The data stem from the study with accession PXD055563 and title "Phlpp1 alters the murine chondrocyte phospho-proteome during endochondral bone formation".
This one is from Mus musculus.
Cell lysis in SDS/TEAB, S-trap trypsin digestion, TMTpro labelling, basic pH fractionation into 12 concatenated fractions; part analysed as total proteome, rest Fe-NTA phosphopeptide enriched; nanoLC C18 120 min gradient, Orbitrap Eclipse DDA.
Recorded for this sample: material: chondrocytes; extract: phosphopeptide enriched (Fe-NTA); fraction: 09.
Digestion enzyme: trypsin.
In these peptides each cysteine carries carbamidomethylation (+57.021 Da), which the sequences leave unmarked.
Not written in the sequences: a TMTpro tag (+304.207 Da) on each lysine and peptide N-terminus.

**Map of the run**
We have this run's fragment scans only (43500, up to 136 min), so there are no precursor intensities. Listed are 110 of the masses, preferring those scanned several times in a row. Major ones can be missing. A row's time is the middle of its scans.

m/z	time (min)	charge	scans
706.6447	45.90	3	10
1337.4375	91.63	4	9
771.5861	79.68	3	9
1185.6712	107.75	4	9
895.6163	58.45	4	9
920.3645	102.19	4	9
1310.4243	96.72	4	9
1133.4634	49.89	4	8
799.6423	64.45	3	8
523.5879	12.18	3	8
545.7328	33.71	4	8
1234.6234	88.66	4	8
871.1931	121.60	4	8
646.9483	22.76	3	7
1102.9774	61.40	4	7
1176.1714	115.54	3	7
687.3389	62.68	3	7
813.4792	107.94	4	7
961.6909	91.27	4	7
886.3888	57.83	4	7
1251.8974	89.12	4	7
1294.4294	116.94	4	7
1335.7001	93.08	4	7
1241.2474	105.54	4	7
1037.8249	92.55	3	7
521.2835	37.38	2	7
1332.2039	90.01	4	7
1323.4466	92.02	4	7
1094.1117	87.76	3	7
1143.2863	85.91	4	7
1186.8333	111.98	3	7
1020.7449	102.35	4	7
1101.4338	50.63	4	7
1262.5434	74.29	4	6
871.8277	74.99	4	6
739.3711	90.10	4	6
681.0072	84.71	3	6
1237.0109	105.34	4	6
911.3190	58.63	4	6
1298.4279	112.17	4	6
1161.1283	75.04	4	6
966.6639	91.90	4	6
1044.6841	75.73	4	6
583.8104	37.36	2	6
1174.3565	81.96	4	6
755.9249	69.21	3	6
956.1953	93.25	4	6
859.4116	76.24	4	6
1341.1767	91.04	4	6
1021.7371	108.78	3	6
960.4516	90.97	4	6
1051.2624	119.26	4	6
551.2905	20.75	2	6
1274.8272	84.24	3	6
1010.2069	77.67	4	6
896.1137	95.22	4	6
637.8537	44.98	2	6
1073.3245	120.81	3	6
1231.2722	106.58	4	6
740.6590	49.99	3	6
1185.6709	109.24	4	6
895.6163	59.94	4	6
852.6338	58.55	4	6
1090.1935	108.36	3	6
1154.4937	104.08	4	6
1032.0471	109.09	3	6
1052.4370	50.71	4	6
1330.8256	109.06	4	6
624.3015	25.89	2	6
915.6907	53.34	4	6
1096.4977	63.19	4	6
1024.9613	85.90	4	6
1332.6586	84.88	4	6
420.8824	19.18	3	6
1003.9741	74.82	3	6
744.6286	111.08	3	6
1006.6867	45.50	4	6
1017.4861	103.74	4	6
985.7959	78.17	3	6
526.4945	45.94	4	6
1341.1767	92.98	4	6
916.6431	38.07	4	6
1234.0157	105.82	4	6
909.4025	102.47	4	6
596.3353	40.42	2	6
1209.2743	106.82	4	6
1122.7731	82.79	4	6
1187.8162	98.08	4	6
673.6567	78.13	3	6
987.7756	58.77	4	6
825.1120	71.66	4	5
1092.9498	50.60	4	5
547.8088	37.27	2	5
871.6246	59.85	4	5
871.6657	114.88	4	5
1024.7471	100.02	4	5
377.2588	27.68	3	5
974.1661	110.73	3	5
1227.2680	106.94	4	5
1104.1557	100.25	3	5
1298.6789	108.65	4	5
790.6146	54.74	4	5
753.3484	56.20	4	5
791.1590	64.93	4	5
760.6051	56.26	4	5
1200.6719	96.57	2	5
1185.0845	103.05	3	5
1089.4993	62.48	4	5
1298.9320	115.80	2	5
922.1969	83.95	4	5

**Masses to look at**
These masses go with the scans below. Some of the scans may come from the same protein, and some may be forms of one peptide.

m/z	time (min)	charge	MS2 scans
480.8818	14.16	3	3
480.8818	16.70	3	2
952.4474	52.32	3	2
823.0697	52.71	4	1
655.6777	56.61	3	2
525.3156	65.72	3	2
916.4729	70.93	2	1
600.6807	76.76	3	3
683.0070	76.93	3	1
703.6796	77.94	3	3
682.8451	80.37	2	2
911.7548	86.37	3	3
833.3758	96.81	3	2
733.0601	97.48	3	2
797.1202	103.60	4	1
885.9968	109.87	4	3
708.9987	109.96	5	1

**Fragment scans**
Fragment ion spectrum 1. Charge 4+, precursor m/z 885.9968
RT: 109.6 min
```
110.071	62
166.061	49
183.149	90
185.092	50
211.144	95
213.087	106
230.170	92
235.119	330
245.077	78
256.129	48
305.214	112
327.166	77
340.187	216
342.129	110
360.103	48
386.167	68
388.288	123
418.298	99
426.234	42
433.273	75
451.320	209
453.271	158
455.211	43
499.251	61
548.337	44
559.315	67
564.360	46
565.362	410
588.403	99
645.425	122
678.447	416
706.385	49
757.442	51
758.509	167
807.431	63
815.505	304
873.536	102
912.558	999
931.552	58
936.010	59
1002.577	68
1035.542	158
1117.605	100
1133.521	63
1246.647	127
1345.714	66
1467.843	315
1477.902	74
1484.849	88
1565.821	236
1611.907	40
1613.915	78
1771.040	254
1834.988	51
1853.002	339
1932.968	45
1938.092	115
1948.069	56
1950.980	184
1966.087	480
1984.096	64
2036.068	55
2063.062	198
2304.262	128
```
Leading candidate: QGS[+79.9663]FTIDKPSSNIPIELIPHINK - 90%; QGSFT[+79.9663]IDKPSSNIPIELIPHINK - 5%
The site of the modification is ambiguous.
Labelled peaks, taking the likeliest candidate: 451.32 (y1), 565.36 (y2), 678.45 (y3), 815.51 (y4), 912.56 (y5), 1477.90 (y10), 433.27 (b1), 1133.52 (b7), 1565.82 (b8), 1950.98 (b12), 548.34 (y2-NH3), 559.32 (b3-H3PO4), 706.39 (b4-H3PO4), 807.43 (b5-H3PO4), 1035.54 (b7-H3PO4), 1467.84 (b8-H3PO4), 1853.00 (b12-H3PO4), 1932.97 (b12-H2O), 1966.09 (b13-H3PO4), 183.15 (int IP-CO), 185.09 (int PS), 211.14 (int IP), 235.12 (int PH), 340.19 (int PIE), 386.17 (int PSSN), 453.27 (int IPIE), 499.25 (int PSSNI), 110.07 (H immonium), 305.21 (cleaved tag)

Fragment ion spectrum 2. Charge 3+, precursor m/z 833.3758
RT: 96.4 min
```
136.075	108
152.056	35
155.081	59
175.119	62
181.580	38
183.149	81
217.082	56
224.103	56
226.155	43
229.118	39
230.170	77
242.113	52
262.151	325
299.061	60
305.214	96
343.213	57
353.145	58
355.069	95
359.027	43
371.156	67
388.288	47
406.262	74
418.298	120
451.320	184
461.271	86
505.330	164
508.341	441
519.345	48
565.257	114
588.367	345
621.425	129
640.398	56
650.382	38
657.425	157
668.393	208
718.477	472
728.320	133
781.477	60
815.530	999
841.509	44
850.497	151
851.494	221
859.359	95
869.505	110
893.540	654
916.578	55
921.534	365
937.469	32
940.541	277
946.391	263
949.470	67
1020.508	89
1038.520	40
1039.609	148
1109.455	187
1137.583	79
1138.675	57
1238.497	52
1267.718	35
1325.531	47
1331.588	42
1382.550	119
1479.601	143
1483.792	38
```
Leading candidate: LSYLS[+79.9663]APGSEYSMYSTDSR - 99%
Labelled peaks: 175.12 (y1), 262.15 (y2), 565.26 (y5), 728.32 (y6), 859.36 (y7), 946.39 (y8), 1109.46 (y9), 1238.50 (y10), 1325.53 (y11), 1382.55 (y12), 1479.60 (y13), 418.30 (b1), 505.33 (b2), 668.39 (b3), 781.48 (b4), 650.38 (b3-H2O), 850.50 (b5-H3PO4), 921.53 (b6-H3PO4), 640.40 (a3), 224.10 (int PGS-H2O), 242.11 (int PGS), 371.16 (int PGSE), 136.08 (Y immonium), 305.21 (cleaved tag)

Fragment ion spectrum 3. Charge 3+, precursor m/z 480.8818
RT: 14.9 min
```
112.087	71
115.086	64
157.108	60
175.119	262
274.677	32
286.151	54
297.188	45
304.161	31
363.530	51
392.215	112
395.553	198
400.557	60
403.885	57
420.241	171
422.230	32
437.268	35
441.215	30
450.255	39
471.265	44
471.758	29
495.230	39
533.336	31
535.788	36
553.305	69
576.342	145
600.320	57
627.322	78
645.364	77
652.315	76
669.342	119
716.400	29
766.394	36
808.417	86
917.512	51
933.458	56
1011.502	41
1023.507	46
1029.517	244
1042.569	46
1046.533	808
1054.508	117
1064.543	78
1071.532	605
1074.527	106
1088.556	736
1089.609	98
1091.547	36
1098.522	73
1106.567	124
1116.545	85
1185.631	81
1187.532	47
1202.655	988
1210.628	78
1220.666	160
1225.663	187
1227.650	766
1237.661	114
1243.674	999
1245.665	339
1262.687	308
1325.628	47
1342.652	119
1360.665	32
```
Leading candidate: DRS[+79.9663]AS[+79.9663]RER - 90%
Labelled peaks: 175.12 (y1), 304.16 (y2), 420.24 (b1), 576.34 (b2), 157.11 (y1-H2O), 286.15 (y2-H2O), 600.32 (y5-H3PO4), 645.36 (b3-H3PO4), 716.40 (b4-H3PO4), 112.09 (R-NH3 immonium)

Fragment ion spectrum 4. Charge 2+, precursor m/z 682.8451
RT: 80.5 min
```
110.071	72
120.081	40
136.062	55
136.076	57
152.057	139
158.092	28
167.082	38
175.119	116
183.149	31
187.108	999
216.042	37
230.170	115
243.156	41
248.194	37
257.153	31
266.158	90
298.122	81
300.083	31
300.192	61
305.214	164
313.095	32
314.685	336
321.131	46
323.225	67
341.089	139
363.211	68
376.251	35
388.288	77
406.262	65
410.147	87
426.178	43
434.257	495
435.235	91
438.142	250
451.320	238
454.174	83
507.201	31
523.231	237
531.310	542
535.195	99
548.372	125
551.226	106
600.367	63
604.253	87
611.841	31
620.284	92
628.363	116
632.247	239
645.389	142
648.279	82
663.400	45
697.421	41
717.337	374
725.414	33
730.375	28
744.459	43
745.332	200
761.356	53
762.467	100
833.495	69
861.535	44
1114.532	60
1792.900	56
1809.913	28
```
Leading candidate: EPPPPY[+79.9663]LPA - 99%
Labelled peaks: 187.11 (y2), 300.19 (y3), 434.26 (b1), 531.31 (b2), 628.36 (b3), 725.41 (b4), 406.26 (a1), 600.37 (a3), 697.42 (a4), 438.14 (int PPY[+79.9663]), 454.17 (int PY[+79.9663]L), 535.20 (int PPPY[+79.9663]), 551.23 (int PPY[+79.9663]L), 632.25 (int PPPPY[+79.9663]), 648.28 (int PPPY[+79.9663]L), 745.33 (int PPPPY[+79.9663]L), 136.08 (Y immonium), 216.04 (Y(ph) immonium), 305.21 (cleaved tag)

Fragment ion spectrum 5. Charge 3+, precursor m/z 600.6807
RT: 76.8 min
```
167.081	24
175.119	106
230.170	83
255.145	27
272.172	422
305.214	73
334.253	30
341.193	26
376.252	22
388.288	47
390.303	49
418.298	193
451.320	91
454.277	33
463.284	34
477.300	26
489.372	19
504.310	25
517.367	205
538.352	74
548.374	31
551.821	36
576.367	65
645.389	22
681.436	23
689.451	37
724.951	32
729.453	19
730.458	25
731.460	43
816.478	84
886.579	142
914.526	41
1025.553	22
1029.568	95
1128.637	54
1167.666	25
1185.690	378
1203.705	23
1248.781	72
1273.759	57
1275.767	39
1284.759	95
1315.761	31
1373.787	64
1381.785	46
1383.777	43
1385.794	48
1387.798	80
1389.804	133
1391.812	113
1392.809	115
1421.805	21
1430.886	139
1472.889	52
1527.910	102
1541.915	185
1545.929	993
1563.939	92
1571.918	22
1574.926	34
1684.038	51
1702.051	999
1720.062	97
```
Leading candidate: LVPSDKLS[+79.9663]PR - 99%
Labelled peaks: 175.12 (y1), 272.17 (y2), 418.30 (b1), 517.37 (b2), 816.48 (b5), 1248.78 (b6), 681.44 (b7 2+), 255.15 (y2-NH3), 341.19 (y3-H3PO4), 454.28 (y4-H3PO4), 886.58 (y5-H3PO4), 1185.69 (y8-H3PO4), 1284.76 (y9-H3PO4), 1430.89 (b8-H3PO4), 390.30 (a1), 489.37 (a2), 305.21 (cleaved tag)

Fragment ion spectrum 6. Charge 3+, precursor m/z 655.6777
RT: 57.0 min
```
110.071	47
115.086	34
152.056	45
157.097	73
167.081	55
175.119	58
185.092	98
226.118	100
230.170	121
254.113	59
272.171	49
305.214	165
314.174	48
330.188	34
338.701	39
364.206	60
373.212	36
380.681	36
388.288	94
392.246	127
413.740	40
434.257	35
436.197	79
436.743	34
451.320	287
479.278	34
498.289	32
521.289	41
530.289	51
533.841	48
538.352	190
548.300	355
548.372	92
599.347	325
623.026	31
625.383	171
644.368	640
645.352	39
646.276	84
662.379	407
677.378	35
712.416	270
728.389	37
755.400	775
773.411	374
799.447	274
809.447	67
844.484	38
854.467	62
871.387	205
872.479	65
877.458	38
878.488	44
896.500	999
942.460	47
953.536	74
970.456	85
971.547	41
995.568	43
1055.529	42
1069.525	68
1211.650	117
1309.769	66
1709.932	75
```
Leading candidate: SSS[+79.9663]PQVVPSSSSK - 98%
Labelled peaks: 451.32 (y1), 538.35 (y2), 625.38 (y3), 712.42 (y4), 799.45 (y5), 896.50 (y6), 995.57 (y7), 498.29 (y7 2+), 392.25 (b1), 479.28 (b2), 646.28 (b3), 871.39 (b5), 970.46 (b6), 1069.53 (b7), 878.49 (y6-H2O), 548.30 (b3-H3PO4), 645.35 (b4-H3PO4), 773.41 (b5-H3PO4), 872.48 (b6-H3PO4), 971.55 (b7-H3PO4), 942.46 (a6), 157.10 (int PS-CO), 167.08 (int PS-H2O), 185.09 (int PS), 226.12 (int PQ), 305.21 (cleaved tag)

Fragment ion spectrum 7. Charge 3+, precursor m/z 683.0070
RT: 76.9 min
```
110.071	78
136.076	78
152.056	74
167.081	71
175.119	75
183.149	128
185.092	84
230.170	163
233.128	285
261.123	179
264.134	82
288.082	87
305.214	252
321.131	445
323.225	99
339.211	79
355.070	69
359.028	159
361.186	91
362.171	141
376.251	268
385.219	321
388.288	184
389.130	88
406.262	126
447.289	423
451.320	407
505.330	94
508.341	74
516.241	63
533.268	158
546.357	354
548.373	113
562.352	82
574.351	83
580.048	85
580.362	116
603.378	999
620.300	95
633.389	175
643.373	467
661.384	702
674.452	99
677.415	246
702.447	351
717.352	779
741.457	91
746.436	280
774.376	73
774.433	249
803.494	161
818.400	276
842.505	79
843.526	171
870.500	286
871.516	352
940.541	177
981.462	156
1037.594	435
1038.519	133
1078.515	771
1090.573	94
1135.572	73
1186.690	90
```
Leading candidate: TVSS[+79.9663]PIPYTPSPSSSR - 55%; TVS[+79.9663]SPIPYTPSPSSSR - 40%
The site of the modification is ambiguous.
Labelled peaks, taking the likeliest candidate: 175.12 (y1), 533.27 (y5), 620.30 (y6), 717.35 (y7), 818.40 (y8), 981.46 (y9), 1078.52 (y10), 406.26 (b1), 505.33 (b2), 516.24 (y5-NH3), 574.35 (b3-H2O), 661.38 (b4-H3PO4), 871.52 (b6-H3PO4), 362.17 (int PYT), 136.08 (Y immonium), 305.21 (cleaved tag)

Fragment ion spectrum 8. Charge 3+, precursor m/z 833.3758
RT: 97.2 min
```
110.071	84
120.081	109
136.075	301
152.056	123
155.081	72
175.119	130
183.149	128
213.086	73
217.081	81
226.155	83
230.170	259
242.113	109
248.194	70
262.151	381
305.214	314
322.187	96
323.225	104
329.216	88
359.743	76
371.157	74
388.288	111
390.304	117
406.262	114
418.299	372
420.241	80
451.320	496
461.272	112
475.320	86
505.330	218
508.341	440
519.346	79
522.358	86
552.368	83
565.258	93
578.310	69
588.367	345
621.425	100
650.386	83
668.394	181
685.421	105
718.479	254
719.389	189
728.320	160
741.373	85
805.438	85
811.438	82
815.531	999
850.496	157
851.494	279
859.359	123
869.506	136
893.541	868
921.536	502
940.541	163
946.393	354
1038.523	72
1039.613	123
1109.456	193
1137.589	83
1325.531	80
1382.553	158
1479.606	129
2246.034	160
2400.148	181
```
The same precursor as scan 2. The peaks in common include that scan's y5, y6, y7, y8, y9, y11, y12 and y13.
Leading candidate: LSYLS[+79.9663]APGSEYSMYSTDSR - 99%
Labelled peaks: 175.12 (y1), 262.15 (y2), 565.26 (y5), 728.32 (y6), 859.36 (y7), 946.39 (y8), 1109.46 (y9), 1325.53 (y11), 1382.55 (y12), 1479.61 (y13), 418.30 (b1), 505.33 (b2), 668.39 (b3), 650.39 (b3-H2O), 850.50 (b5-H3PO4), 921.54 (b6-H3PO4), 390.30 (a1), 242.11 (int PGS), 371.16 (int PGSE), 136.08 (Y immonium), 305.21 (cleaved tag)

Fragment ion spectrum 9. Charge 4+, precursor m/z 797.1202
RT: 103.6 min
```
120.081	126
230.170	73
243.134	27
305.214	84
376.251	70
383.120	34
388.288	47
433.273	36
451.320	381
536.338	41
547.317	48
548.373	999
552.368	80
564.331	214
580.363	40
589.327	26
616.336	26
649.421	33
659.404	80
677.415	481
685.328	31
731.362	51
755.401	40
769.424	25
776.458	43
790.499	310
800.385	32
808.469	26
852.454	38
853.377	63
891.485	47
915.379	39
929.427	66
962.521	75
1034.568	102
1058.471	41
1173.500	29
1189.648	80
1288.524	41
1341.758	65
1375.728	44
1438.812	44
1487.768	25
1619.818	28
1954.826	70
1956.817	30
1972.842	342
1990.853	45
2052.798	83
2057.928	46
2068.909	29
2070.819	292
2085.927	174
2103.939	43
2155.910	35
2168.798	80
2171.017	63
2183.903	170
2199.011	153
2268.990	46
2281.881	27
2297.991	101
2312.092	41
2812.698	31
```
Leading candidate: no peptide assigned

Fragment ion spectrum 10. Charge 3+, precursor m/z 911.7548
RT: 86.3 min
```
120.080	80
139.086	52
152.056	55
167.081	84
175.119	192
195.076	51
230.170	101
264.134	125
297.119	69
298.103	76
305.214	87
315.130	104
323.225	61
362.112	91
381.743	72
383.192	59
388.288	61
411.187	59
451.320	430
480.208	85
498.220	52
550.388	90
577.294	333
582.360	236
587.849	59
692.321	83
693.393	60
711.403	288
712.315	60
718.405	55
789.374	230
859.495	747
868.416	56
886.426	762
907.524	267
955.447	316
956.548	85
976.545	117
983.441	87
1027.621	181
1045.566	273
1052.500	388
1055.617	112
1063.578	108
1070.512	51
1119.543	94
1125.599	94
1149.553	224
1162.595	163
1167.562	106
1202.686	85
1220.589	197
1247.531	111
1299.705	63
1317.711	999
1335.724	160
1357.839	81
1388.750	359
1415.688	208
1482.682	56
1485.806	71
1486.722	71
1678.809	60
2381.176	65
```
Leading candidate: RLSES[+79.9663]PVFDAPPS[+79.9663]PPDSLSDR - 95%; RLS[+79.9663]ESPVFDAPPS[+79.9663]PPDSLSDR - 5%
The site of the modification is ambiguous.
Labelled peaks, taking the likeliest candidate: 175.12 (y1), 577.29 (y5), 692.32 (y6), 789.37 (y7), 886.43 (y8), 1247.53 (y11), 1415.69 (b9), 1486.72 (b10), 868.42 (y8-H2O), 955.45 (y9-H3PO4), 1052.50 (y10-H3PO4), 1149.55 (y11-H3PO4), 1220.59 (y12-H3PO4), 1482.68 (y14-H3PO4), 1678.81 (y16-H3PO4), 859.50 (b5-H3PO4), 956.55 (b6-H3PO4), 1055.62 (b7-H3PO4), 1202.69 (b8-H3PO4), 1317.71 (b9-H3PO4), 1388.75 (b10-H3PO4), 1485.81 (b11-H3PO4), 362.11 (int PPS[+79.9663]), 120.08 (F immonium), 305.21 (cleaved tag)

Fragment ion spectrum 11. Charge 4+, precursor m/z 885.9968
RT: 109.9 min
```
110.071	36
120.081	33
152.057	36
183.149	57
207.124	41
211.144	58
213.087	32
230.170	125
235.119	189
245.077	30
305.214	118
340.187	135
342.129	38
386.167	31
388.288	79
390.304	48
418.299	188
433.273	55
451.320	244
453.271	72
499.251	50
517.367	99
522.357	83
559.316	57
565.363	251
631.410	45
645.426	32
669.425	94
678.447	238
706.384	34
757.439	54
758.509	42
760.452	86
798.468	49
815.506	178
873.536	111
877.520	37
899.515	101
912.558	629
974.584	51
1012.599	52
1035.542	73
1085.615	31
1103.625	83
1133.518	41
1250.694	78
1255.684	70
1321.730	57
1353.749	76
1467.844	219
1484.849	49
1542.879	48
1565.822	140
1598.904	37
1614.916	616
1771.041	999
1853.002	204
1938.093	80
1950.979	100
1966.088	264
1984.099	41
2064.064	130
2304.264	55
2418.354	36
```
Same precursor as scan 1 and at about the same time. Shared peaks include that scan's b7, b8, b12, y1, y2, y3, y4 and y5.
Leading candidate: QGS[+79.9663]FTIDKPSSNIPIELIPHINK - 90%; QGSFT[+79.9663]IDKPSSNIPIELIPHINK - 10%
The site of the modification is ambiguous.
Labelled peaks, taking the likeliest candidate: 451.32 (y1), 565.36 (y2), 678.45 (y3), 815.51 (y4), 912.56 (y5), 433.27 (b1), 1133.52 (b7), 1565.82 (b8), 1950.98 (b12), 2064.06 (b13), 559.32 (b3-H3PO4), 706.38 (b4-H3PO4), 1035.54 (b7-H3PO4), 1467.84 (b8-H3PO4), 1853.00 (b12-H3PO4), 1966.09 (b13-H3PO4), 2418.35 (b17-H3PO4), 340.19 (int PIE), 386.17 (int PSSN), 453.27 (int IPIE), 499.25 (int PSSNI), 110.07 (H immonium), 120.08 (F immonium), 305.21 (cleaved tag)

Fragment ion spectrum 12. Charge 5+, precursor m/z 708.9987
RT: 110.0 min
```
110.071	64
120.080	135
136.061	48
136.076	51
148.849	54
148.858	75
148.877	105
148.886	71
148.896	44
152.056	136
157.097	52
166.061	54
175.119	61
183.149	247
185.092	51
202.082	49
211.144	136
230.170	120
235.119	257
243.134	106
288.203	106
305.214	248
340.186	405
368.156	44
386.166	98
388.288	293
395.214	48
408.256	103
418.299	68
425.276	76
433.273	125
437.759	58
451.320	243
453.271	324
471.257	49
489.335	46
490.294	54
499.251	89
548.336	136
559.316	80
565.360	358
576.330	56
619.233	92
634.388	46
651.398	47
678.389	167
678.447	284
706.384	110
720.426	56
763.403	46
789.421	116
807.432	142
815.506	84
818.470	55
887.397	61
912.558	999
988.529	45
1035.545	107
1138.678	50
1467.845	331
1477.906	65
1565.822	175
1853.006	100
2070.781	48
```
Same neutral mass as scan 1, at another charge and at about the same time. Recurring here: that scan's b1, b8, y1, y2, y3, y4, y5 and y10.
Leading candidate: QGS[+79.9663]FTIDKPSSNIPIELIPHINK - 98%
Labelled peaks: 451.32 (y1), 565.36 (y2), 678.45 (y3), 815.51 (y4), 408.26 (y4 2+), 912.56 (y5), 634.39 (y8 2+), 1477.91 (y10), 433.27 (b1), 490.29 (b2), 1565.82 (b8), 548.34 (y2-NH3), 559.32 (b3-H3PO4), 706.38 (b4-H3PO4), 807.43 (b5-H3PO4), 887.40 (b5-H2O), 1035.55 (b7-H3PO4), 1467.85 (b8-H3PO4), 1853.01 (b12-H3PO4), 157.10 (int PS-CO), 183.15 (int IP-CO), 185.09 (int PS), 202.08 (int SN), 211.14 (int IP), 235.12 (int PH), 243.13 (int IE), 340.19 (int PIE), 386.17 (int PSSN), 453.27 (int IPIE), 499.25 (int PSSNI), 110.07 (H immonium), 120.08 (F immonium), 305.21 (cleaved tag)

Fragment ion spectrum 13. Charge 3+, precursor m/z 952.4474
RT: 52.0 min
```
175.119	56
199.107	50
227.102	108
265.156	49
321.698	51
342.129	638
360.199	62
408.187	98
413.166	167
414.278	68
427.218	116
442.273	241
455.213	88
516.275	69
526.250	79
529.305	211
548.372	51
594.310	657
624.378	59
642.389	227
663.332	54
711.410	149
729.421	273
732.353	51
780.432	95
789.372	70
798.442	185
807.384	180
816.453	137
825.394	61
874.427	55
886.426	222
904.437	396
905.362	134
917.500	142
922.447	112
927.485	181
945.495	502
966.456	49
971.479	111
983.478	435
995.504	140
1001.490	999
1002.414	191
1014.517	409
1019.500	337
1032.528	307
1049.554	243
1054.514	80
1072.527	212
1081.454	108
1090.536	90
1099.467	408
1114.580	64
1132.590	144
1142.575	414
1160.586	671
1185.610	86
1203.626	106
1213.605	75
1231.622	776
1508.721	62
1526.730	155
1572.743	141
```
Leading candidate: HSLSSESQAPEDIAPPGSS[+79.9663]PHANR - 98%
Labelled peaks: 175.12 (y1), 360.20 (y3), 594.31 (y5), 905.36 (y8), 1002.41 (y9), 1099.47 (y10), 442.27 (b1), 529.31 (b2), 265.16 (b2 2+), 642.39 (b3), 321.70 (b3 2+), 729.42 (b4), 816.45 (b5), 945.50 (b6), 1032.53 (b7), 1160.59 (b8), 1231.62 (b9), 1572.74 (b12), 663.33 (y6-H3PO4), 807.38 (y8-H3PO4), 904.44 (y9-H3PO4), 1001.49 (y10-H3PO4), 1081.45 (y10-H2O), 1072.53 (y11-H3PO4), 1185.61 (y12-H3PO4), 1526.73 (y15-H3PO4), 624.38 (b3-H2O), 711.41 (b4-H2O), 798.44 (b5-H2O), 927.49 (b6-H2O), 1014.52 (b7-H2O), 1142.58 (b8-H2O), 1213.61 (b9-H2O), 414.28 (a1), 917.50 (a6), 1132.59 (a8), 1203.63 (a9), 199.11 (int PE-CO), 227.10 (int PE), 342.13 (int PED), 413.17 (int APED), 455.21 (int PEDI), 526.25 (int PEDIA)

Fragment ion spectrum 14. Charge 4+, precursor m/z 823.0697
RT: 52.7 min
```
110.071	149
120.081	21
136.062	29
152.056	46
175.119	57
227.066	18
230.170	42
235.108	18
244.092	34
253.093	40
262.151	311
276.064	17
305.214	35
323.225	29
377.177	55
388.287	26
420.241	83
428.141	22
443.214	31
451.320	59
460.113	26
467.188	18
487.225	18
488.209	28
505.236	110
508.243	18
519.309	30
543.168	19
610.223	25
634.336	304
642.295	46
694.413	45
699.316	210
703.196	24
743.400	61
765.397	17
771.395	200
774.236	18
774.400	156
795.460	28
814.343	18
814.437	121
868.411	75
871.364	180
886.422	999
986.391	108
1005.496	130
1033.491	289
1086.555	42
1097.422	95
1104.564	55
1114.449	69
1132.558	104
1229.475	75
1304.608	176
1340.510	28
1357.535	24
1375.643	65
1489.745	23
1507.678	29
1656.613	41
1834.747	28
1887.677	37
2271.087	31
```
Leading candidate: DVDHDFVGDACDS[+79.9663]DQDQDGDGHQDSR - 99%
Labelled peaks: 175.12 (y1), 262.15 (y2), 377.18 (y3), 505.24 (y4), 642.30 (y5), 699.32 (y6), 814.34 (y7), 871.36 (y8), 986.39 (y9), 1114.45 (y10), 1229.48 (y11), 1357.54 (y12), 420.24 (b1), 519.31 (b2), 634.34 (b3), 771.40 (b4), 886.42 (b5), 1033.49 (b6), 1132.56 (b7), 1304.61 (b9), 1375.64 (b10), 487.23 (y4-H2O), 488.21 (y4-NH3), 1097.42 (y10-NH3), 1340.51 (y12-NH3), 1656.61 (y15-H3PO4), 1887.68 (y17-H3PO4), 868.41 (b5-H2O), 508.24 (b6-H2O 2+), 1834.75 (b14-H3PO4), 743.40 (a4), 1005.50 (a6), 1104.56 (a7), 244.09 (int DQ), 253.09 (int DH), 276.06 (int CD), 467.19 (int VDHD), 110.07 (H immonium), 120.08 (F immonium), 305.21 (cleaved tag)

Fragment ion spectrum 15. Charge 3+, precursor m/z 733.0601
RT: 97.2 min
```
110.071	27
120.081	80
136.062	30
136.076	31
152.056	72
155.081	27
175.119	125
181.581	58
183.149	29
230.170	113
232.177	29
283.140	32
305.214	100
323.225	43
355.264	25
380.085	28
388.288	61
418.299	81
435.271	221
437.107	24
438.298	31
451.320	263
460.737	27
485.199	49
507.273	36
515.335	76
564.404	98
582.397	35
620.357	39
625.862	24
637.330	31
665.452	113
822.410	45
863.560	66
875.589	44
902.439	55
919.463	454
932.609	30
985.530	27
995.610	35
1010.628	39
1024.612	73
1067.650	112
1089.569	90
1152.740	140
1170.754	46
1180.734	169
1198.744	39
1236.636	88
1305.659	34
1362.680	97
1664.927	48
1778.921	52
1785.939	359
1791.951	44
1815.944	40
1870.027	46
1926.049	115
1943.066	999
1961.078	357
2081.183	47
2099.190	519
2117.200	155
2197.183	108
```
Leading candidate: KGS[+79.9663]FGLPGQSDFLR - 99%
Labelled peaks: 175.12 (y1), 435.27 (y3), 637.33 (y5), 822.41 (y7), 919.46 (y8), 1089.57 (y10), 1236.64 (y11), 902.44 (y8-NH3), 1305.66 (y12-H3PO4), 1362.68 (y13-H3PO4), 863.56 (b3-H3PO4), 1010.63 (b4-H3PO4), 1067.65 (b5-H3PO4), 1180.73 (b6-H3PO4), 1664.93 (b11-H3PO4), 283.14 (int PGQ), 485.20 (int PGQSD), 120.08 (F immonium), 305.21 (cleaved tag)

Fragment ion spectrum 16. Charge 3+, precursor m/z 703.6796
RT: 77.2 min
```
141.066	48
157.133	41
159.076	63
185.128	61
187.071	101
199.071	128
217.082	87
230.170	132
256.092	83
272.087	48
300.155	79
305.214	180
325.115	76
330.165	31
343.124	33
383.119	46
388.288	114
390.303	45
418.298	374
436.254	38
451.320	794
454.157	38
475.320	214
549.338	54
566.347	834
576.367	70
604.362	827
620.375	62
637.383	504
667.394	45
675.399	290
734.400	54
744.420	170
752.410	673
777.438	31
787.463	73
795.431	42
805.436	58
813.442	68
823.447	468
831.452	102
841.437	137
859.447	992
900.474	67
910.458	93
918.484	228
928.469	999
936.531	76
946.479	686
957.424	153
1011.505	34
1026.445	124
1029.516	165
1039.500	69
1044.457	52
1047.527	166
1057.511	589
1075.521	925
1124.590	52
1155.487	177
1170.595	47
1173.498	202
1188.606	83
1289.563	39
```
Leading candidate: LGEAS[+79.9663]DSELADADK - 99%
Labelled peaks: 451.32 (y1), 566.35 (y2), 637.38 (y3), 752.41 (y4), 823.45 (y5), 936.53 (y6), 418.30 (b1), 475.32 (b2), 604.36 (b3), 675.40 (b4), 957.42 (b6), 1044.46 (b7), 1173.50 (b8), 734.40 (y4-H2O), 805.44 (y5-H2O), 744.42 (b5-H3PO4), 859.45 (b6-H3PO4), 946.48 (b7-H3PO4), 1026.45 (b7-H2O), 1075.52 (b8-H3PO4), 1155.49 (b8-H2O), 1188.61 (b9-H3PO4), 390.30 (a1), 576.37 (a3), 157.13 (int LA-CO), 159.08 (int GE-CO), 185.13 (int LA), 187.07 (int GE), 199.07 (int SE-H2O), 217.08 (int SE), 300.16 (int LAD), 330.17 (int SEL), 305.21 (cleaved tag)

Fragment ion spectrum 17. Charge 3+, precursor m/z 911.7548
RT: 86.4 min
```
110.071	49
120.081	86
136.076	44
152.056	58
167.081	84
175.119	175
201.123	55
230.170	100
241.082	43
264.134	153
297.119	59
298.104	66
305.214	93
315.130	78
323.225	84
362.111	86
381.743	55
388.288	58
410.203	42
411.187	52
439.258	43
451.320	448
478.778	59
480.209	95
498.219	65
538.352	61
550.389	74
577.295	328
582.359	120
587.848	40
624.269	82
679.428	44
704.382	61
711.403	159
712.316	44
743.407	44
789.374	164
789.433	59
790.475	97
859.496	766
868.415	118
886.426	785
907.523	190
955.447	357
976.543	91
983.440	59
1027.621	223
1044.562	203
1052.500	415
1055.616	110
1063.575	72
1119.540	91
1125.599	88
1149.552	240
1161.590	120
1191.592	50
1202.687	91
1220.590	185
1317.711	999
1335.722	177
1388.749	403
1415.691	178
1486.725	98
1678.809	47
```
The same precursor as scan 10 and at about the same time. Shared peaks include that scan's b9, b10, y1, y5, y7 and y8.
Leading candidate: RLSES[+79.9663]PVFDAPPS[+79.9663]PPDSLSDR - 99%
Labelled peaks: 175.12 (y1), 577.30 (y5), 789.37 (y7), 886.43 (y8), 624.27 (y11 2+), 790.48 (b4), 1415.69 (b9), 1486.73 (b10), 868.42 (y8-H2O), 955.45 (y9-H3PO4), 1052.50 (y10-H3PO4), 1149.55 (y11-H3PO4), 1220.59 (y12-H3PO4), 1678.81 (y16-H3PO4), 859.50 (b5-H3PO4), 478.78 (b6-H3PO4 2+), 1055.62 (b7-H3PO4), 1202.69 (b8-H3PO4), 1317.71 (b9-H3PO4), 1388.75 (b10-H3PO4), 743.41 (b11-H3PO4 2+), 201.12 (int LS), 362.11 (int PPS[+79.9663]), 120.08 (F immonium), 305.21 (cleaved tag)

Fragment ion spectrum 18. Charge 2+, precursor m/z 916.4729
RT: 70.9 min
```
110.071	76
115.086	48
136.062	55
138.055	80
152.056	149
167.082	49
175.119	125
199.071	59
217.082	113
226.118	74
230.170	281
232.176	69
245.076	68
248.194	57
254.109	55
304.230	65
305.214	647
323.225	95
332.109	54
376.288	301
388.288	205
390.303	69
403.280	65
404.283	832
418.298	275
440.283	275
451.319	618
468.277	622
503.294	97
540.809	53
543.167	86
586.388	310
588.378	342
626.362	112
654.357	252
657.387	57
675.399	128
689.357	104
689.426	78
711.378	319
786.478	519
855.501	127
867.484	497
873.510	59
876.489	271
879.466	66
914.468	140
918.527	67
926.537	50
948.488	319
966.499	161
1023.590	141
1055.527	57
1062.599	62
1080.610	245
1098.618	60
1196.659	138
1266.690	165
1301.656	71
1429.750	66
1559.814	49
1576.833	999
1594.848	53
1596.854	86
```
Leading candidate: YWGPAS[+79.9663]PTHK - 99%
Labelled peaks: 451.32 (y1), 588.38 (y2), 689.43 (y3), 786.48 (y4), 468.28 (b1), 654.36 (b2), 711.38 (b3), 879.47 (b5), 855.50 (y5-H3PO4), 926.54 (y6-H3PO4), 1023.59 (y7-H3PO4), 1080.61 (y8-H3PO4), 540.81 (y8-H3PO4 2+), 1266.69 (y9-H3PO4), 948.49 (b6-H3PO4), 440.28 (a1), 626.36 (a2), 867.48 (precursor-H3PO4 2+), 226.12 (int GPA), 110.07 (H immonium), 305.21 (cleaved tag)

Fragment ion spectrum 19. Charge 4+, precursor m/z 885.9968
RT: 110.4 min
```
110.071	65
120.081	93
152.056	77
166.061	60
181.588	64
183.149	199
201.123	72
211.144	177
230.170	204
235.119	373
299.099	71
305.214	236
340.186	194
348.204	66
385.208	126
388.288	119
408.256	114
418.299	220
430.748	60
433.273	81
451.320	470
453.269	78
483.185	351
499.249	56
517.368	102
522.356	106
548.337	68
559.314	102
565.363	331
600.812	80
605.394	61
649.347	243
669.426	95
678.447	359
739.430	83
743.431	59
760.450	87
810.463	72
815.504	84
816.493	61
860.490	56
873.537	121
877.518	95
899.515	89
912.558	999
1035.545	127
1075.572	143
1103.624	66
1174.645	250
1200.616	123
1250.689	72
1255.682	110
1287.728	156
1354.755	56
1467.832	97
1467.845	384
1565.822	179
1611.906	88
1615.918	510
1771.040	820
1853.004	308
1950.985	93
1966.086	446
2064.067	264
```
The same precursor as scan 1. Recurring here: scan 1's b1, b8, b12, y1, y2, y3, y4 and y5.
Leading candidate: QGS[+79.9663]FTIDKPSSNIPIELIPHINK - 90%; QGSFT[+79.9663]IDKPSSNIPIELIPHINK - 10%
The site of the modification is ambiguous.
Labelled peaks, taking the likeliest candidate: 451.32 (y1), 565.36 (y2), 678.45 (y3), 815.50 (y4), 408.26 (y4 2+), 912.56 (y5), 433.27 (b1), 1565.82 (b8), 1950.99 (b12), 2064.07 (b13), 548.34 (y2-NH3), 559.31 (b3-H3PO4), 1035.55 (b7-H3PO4), 1467.85 (b8-H3PO4), 1853.00 (b12-H3PO4), 1966.09 (b13-H3PO4), 183.15 (int IP-CO), 211.14 (int IP), 235.12 (int PH), 340.19 (int PIE), 348.20 (int IPH), 453.27 (int IPIE), 499.25 (int PSSNI), 110.07 (H immonium), 120.08 (F immonium), 305.21 (cleaved tag)

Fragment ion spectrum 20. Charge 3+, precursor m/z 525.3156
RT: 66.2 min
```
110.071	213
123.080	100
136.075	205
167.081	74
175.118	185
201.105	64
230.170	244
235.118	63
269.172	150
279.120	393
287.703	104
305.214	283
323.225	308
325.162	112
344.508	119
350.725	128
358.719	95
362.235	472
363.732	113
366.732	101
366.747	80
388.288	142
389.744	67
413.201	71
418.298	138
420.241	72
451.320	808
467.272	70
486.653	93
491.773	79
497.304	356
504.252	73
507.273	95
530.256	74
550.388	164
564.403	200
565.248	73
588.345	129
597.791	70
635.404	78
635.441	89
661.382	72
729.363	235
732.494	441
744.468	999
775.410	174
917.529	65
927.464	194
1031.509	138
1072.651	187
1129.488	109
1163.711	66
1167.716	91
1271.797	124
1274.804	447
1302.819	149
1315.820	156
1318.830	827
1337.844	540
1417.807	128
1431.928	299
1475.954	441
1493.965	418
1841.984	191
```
Leading candidate: LRTS[+79.9663]PALK - 85%; LRT[+79.9663]SPALK - 10%
The site of the modification is ambiguous.
Labelled peaks, taking the likeliest candidate: 451.32 (y1), 564.40 (y2), 635.44 (y3), 732.49 (y4), 366.75 (y4 2+), 418.30 (b1), 287.70 (b2 2+), 744.47 (b4-H3PO4), 305.21 (cleaved tag)

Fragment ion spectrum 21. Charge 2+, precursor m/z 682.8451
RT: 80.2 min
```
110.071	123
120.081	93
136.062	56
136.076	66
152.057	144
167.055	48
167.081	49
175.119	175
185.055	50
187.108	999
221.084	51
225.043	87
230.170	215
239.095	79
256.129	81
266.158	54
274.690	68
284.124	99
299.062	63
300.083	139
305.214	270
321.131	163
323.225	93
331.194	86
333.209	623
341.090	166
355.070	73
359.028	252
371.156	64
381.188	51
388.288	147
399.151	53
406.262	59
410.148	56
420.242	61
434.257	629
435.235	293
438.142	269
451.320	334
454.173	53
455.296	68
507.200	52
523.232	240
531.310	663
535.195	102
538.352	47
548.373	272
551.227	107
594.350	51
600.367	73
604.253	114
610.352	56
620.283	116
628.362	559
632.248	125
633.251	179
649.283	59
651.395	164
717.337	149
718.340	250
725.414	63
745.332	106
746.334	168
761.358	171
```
Same precursor as scan 4 and at about the same time. Recurring here: that scan's b1, b2, b3, b4 and y2.
Leading candidate: EPPPPY[+79.9663]LPA - 95%
Labelled peaks: 187.11 (y2), 434.26 (b1), 531.31 (b2), 628.36 (b3), 725.41 (b4), 610.35 (b3-H2O), 406.26 (a1), 600.37 (a3), 438.14 (int PPY[+79.9663]), 454.17 (int PY[+79.9663]L), 535.20 (int PPPY[+79.9663]), 551.23 (int PPY[+79.9663]L), 632.25 (int PPPPY[+79.9663]), 745.33 (int PPPPY[+79.9663]L), 136.08 (Y immonium), 305.21 (cleaved tag)

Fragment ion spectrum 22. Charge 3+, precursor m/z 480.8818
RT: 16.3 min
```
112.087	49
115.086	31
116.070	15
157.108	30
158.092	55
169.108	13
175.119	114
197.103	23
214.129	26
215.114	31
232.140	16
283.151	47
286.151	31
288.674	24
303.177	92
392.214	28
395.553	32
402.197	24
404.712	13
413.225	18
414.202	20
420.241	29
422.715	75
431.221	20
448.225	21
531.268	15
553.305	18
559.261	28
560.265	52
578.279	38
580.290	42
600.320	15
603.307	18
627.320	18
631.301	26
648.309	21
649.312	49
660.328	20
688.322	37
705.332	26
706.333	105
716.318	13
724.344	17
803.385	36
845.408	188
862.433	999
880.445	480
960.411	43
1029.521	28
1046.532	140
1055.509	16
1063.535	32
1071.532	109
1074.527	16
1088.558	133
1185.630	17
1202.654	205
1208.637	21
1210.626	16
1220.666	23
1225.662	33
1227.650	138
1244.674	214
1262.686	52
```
Leading candidate: DRS[+79.9663]AS[+79.9663]RER - 90%
Labelled peaks: 175.12 (y1), 420.24 (b1), 288.67 (b2 2+), 157.11 (y1-H2O), 158.09 (y1-NH3), 286.15 (y2-H2O), 600.32 (y5-H3PO4), 448.23 (precursor-H3PO4 3+), 112.09 (R-NH3 immonium)

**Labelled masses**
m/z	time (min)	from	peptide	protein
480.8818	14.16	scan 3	DRS[+79.9663]AS[+79.9663]RER	Tjp1
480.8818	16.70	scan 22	DRS[+79.9663]AS[+79.9663]RER	Tjp1
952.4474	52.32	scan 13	HSLSSESQAPEDIAPPGSS[+79.9663]PHANR	Eps8l2
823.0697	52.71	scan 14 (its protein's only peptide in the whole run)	DVDHDFVGDACDS[+79.9663]DQDQDGDGHQDSR	Comp (rests on one peptide)
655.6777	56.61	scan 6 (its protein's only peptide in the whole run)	SSS[+79.9663]PQVVPSSSSK	Zfp280b (rests on one peptide)
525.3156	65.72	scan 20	LRTS[+79.9663]PALK (site uncertain)	Cep170
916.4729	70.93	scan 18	YWGPAS[+79.9663]PTHK	Eps8l2
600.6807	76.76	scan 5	LVPSDKLS[+79.9663]PR	Cep170
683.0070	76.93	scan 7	TVSS[+79.9663]PIPYTPSPSSSR (site uncertain)	Ccdc6
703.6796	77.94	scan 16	LGEAS[+79.9663]DSELADADK	Cep170
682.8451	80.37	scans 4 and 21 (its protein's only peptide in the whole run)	EPPPPY[+79.9663]LPA	Laptm4a (rests on one peptide)
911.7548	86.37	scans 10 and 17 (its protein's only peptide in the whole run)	RLSES[+79.9663]PVFDAPPS[+79.9663]PPDSLSDR	Zfp36l2 (rests on one peptide)
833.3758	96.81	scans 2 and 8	LSYLS[+79.9663]APGSEYSMYSTDSR	Tjp1
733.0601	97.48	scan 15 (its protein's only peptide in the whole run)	KGS[+79.9663]FGLPGQSDFLR	Pitpnm2 (rests on one peptide)
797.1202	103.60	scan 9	not assigned	-
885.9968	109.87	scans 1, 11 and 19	QGS[+79.9663]FTIDKPSSNIPIELIPHINK (site uncertain)	Cep170
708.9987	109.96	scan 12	QGS[+79.9663]FTIDKPSSNIPIELIPHINK	Cep170

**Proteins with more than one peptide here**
- Scans 1, 5, 11, 12, 16, 19 and 20: 4 peptides of Centrosomal protein of 170 kDa (Cep170, Q6A065). These scans cover residues 827-849, 1098-1111, 1181-1190 and 1247-1254 of its 1588 residues.
- Scans 2, 3, 8 and 22: 2 peptides of Tight junction protein 1 (Tjp1, P39447). These scans cover residues 158-165 and 820-838 of its 1745 residues.
- Scans 13 and 18: 2 peptides of Epidermal growth factor receptor kinase substrate 8-like protein 2 (Eps8l2, Q99K30). These scans cover residues 465-488 and 568-577 of its 729 residues.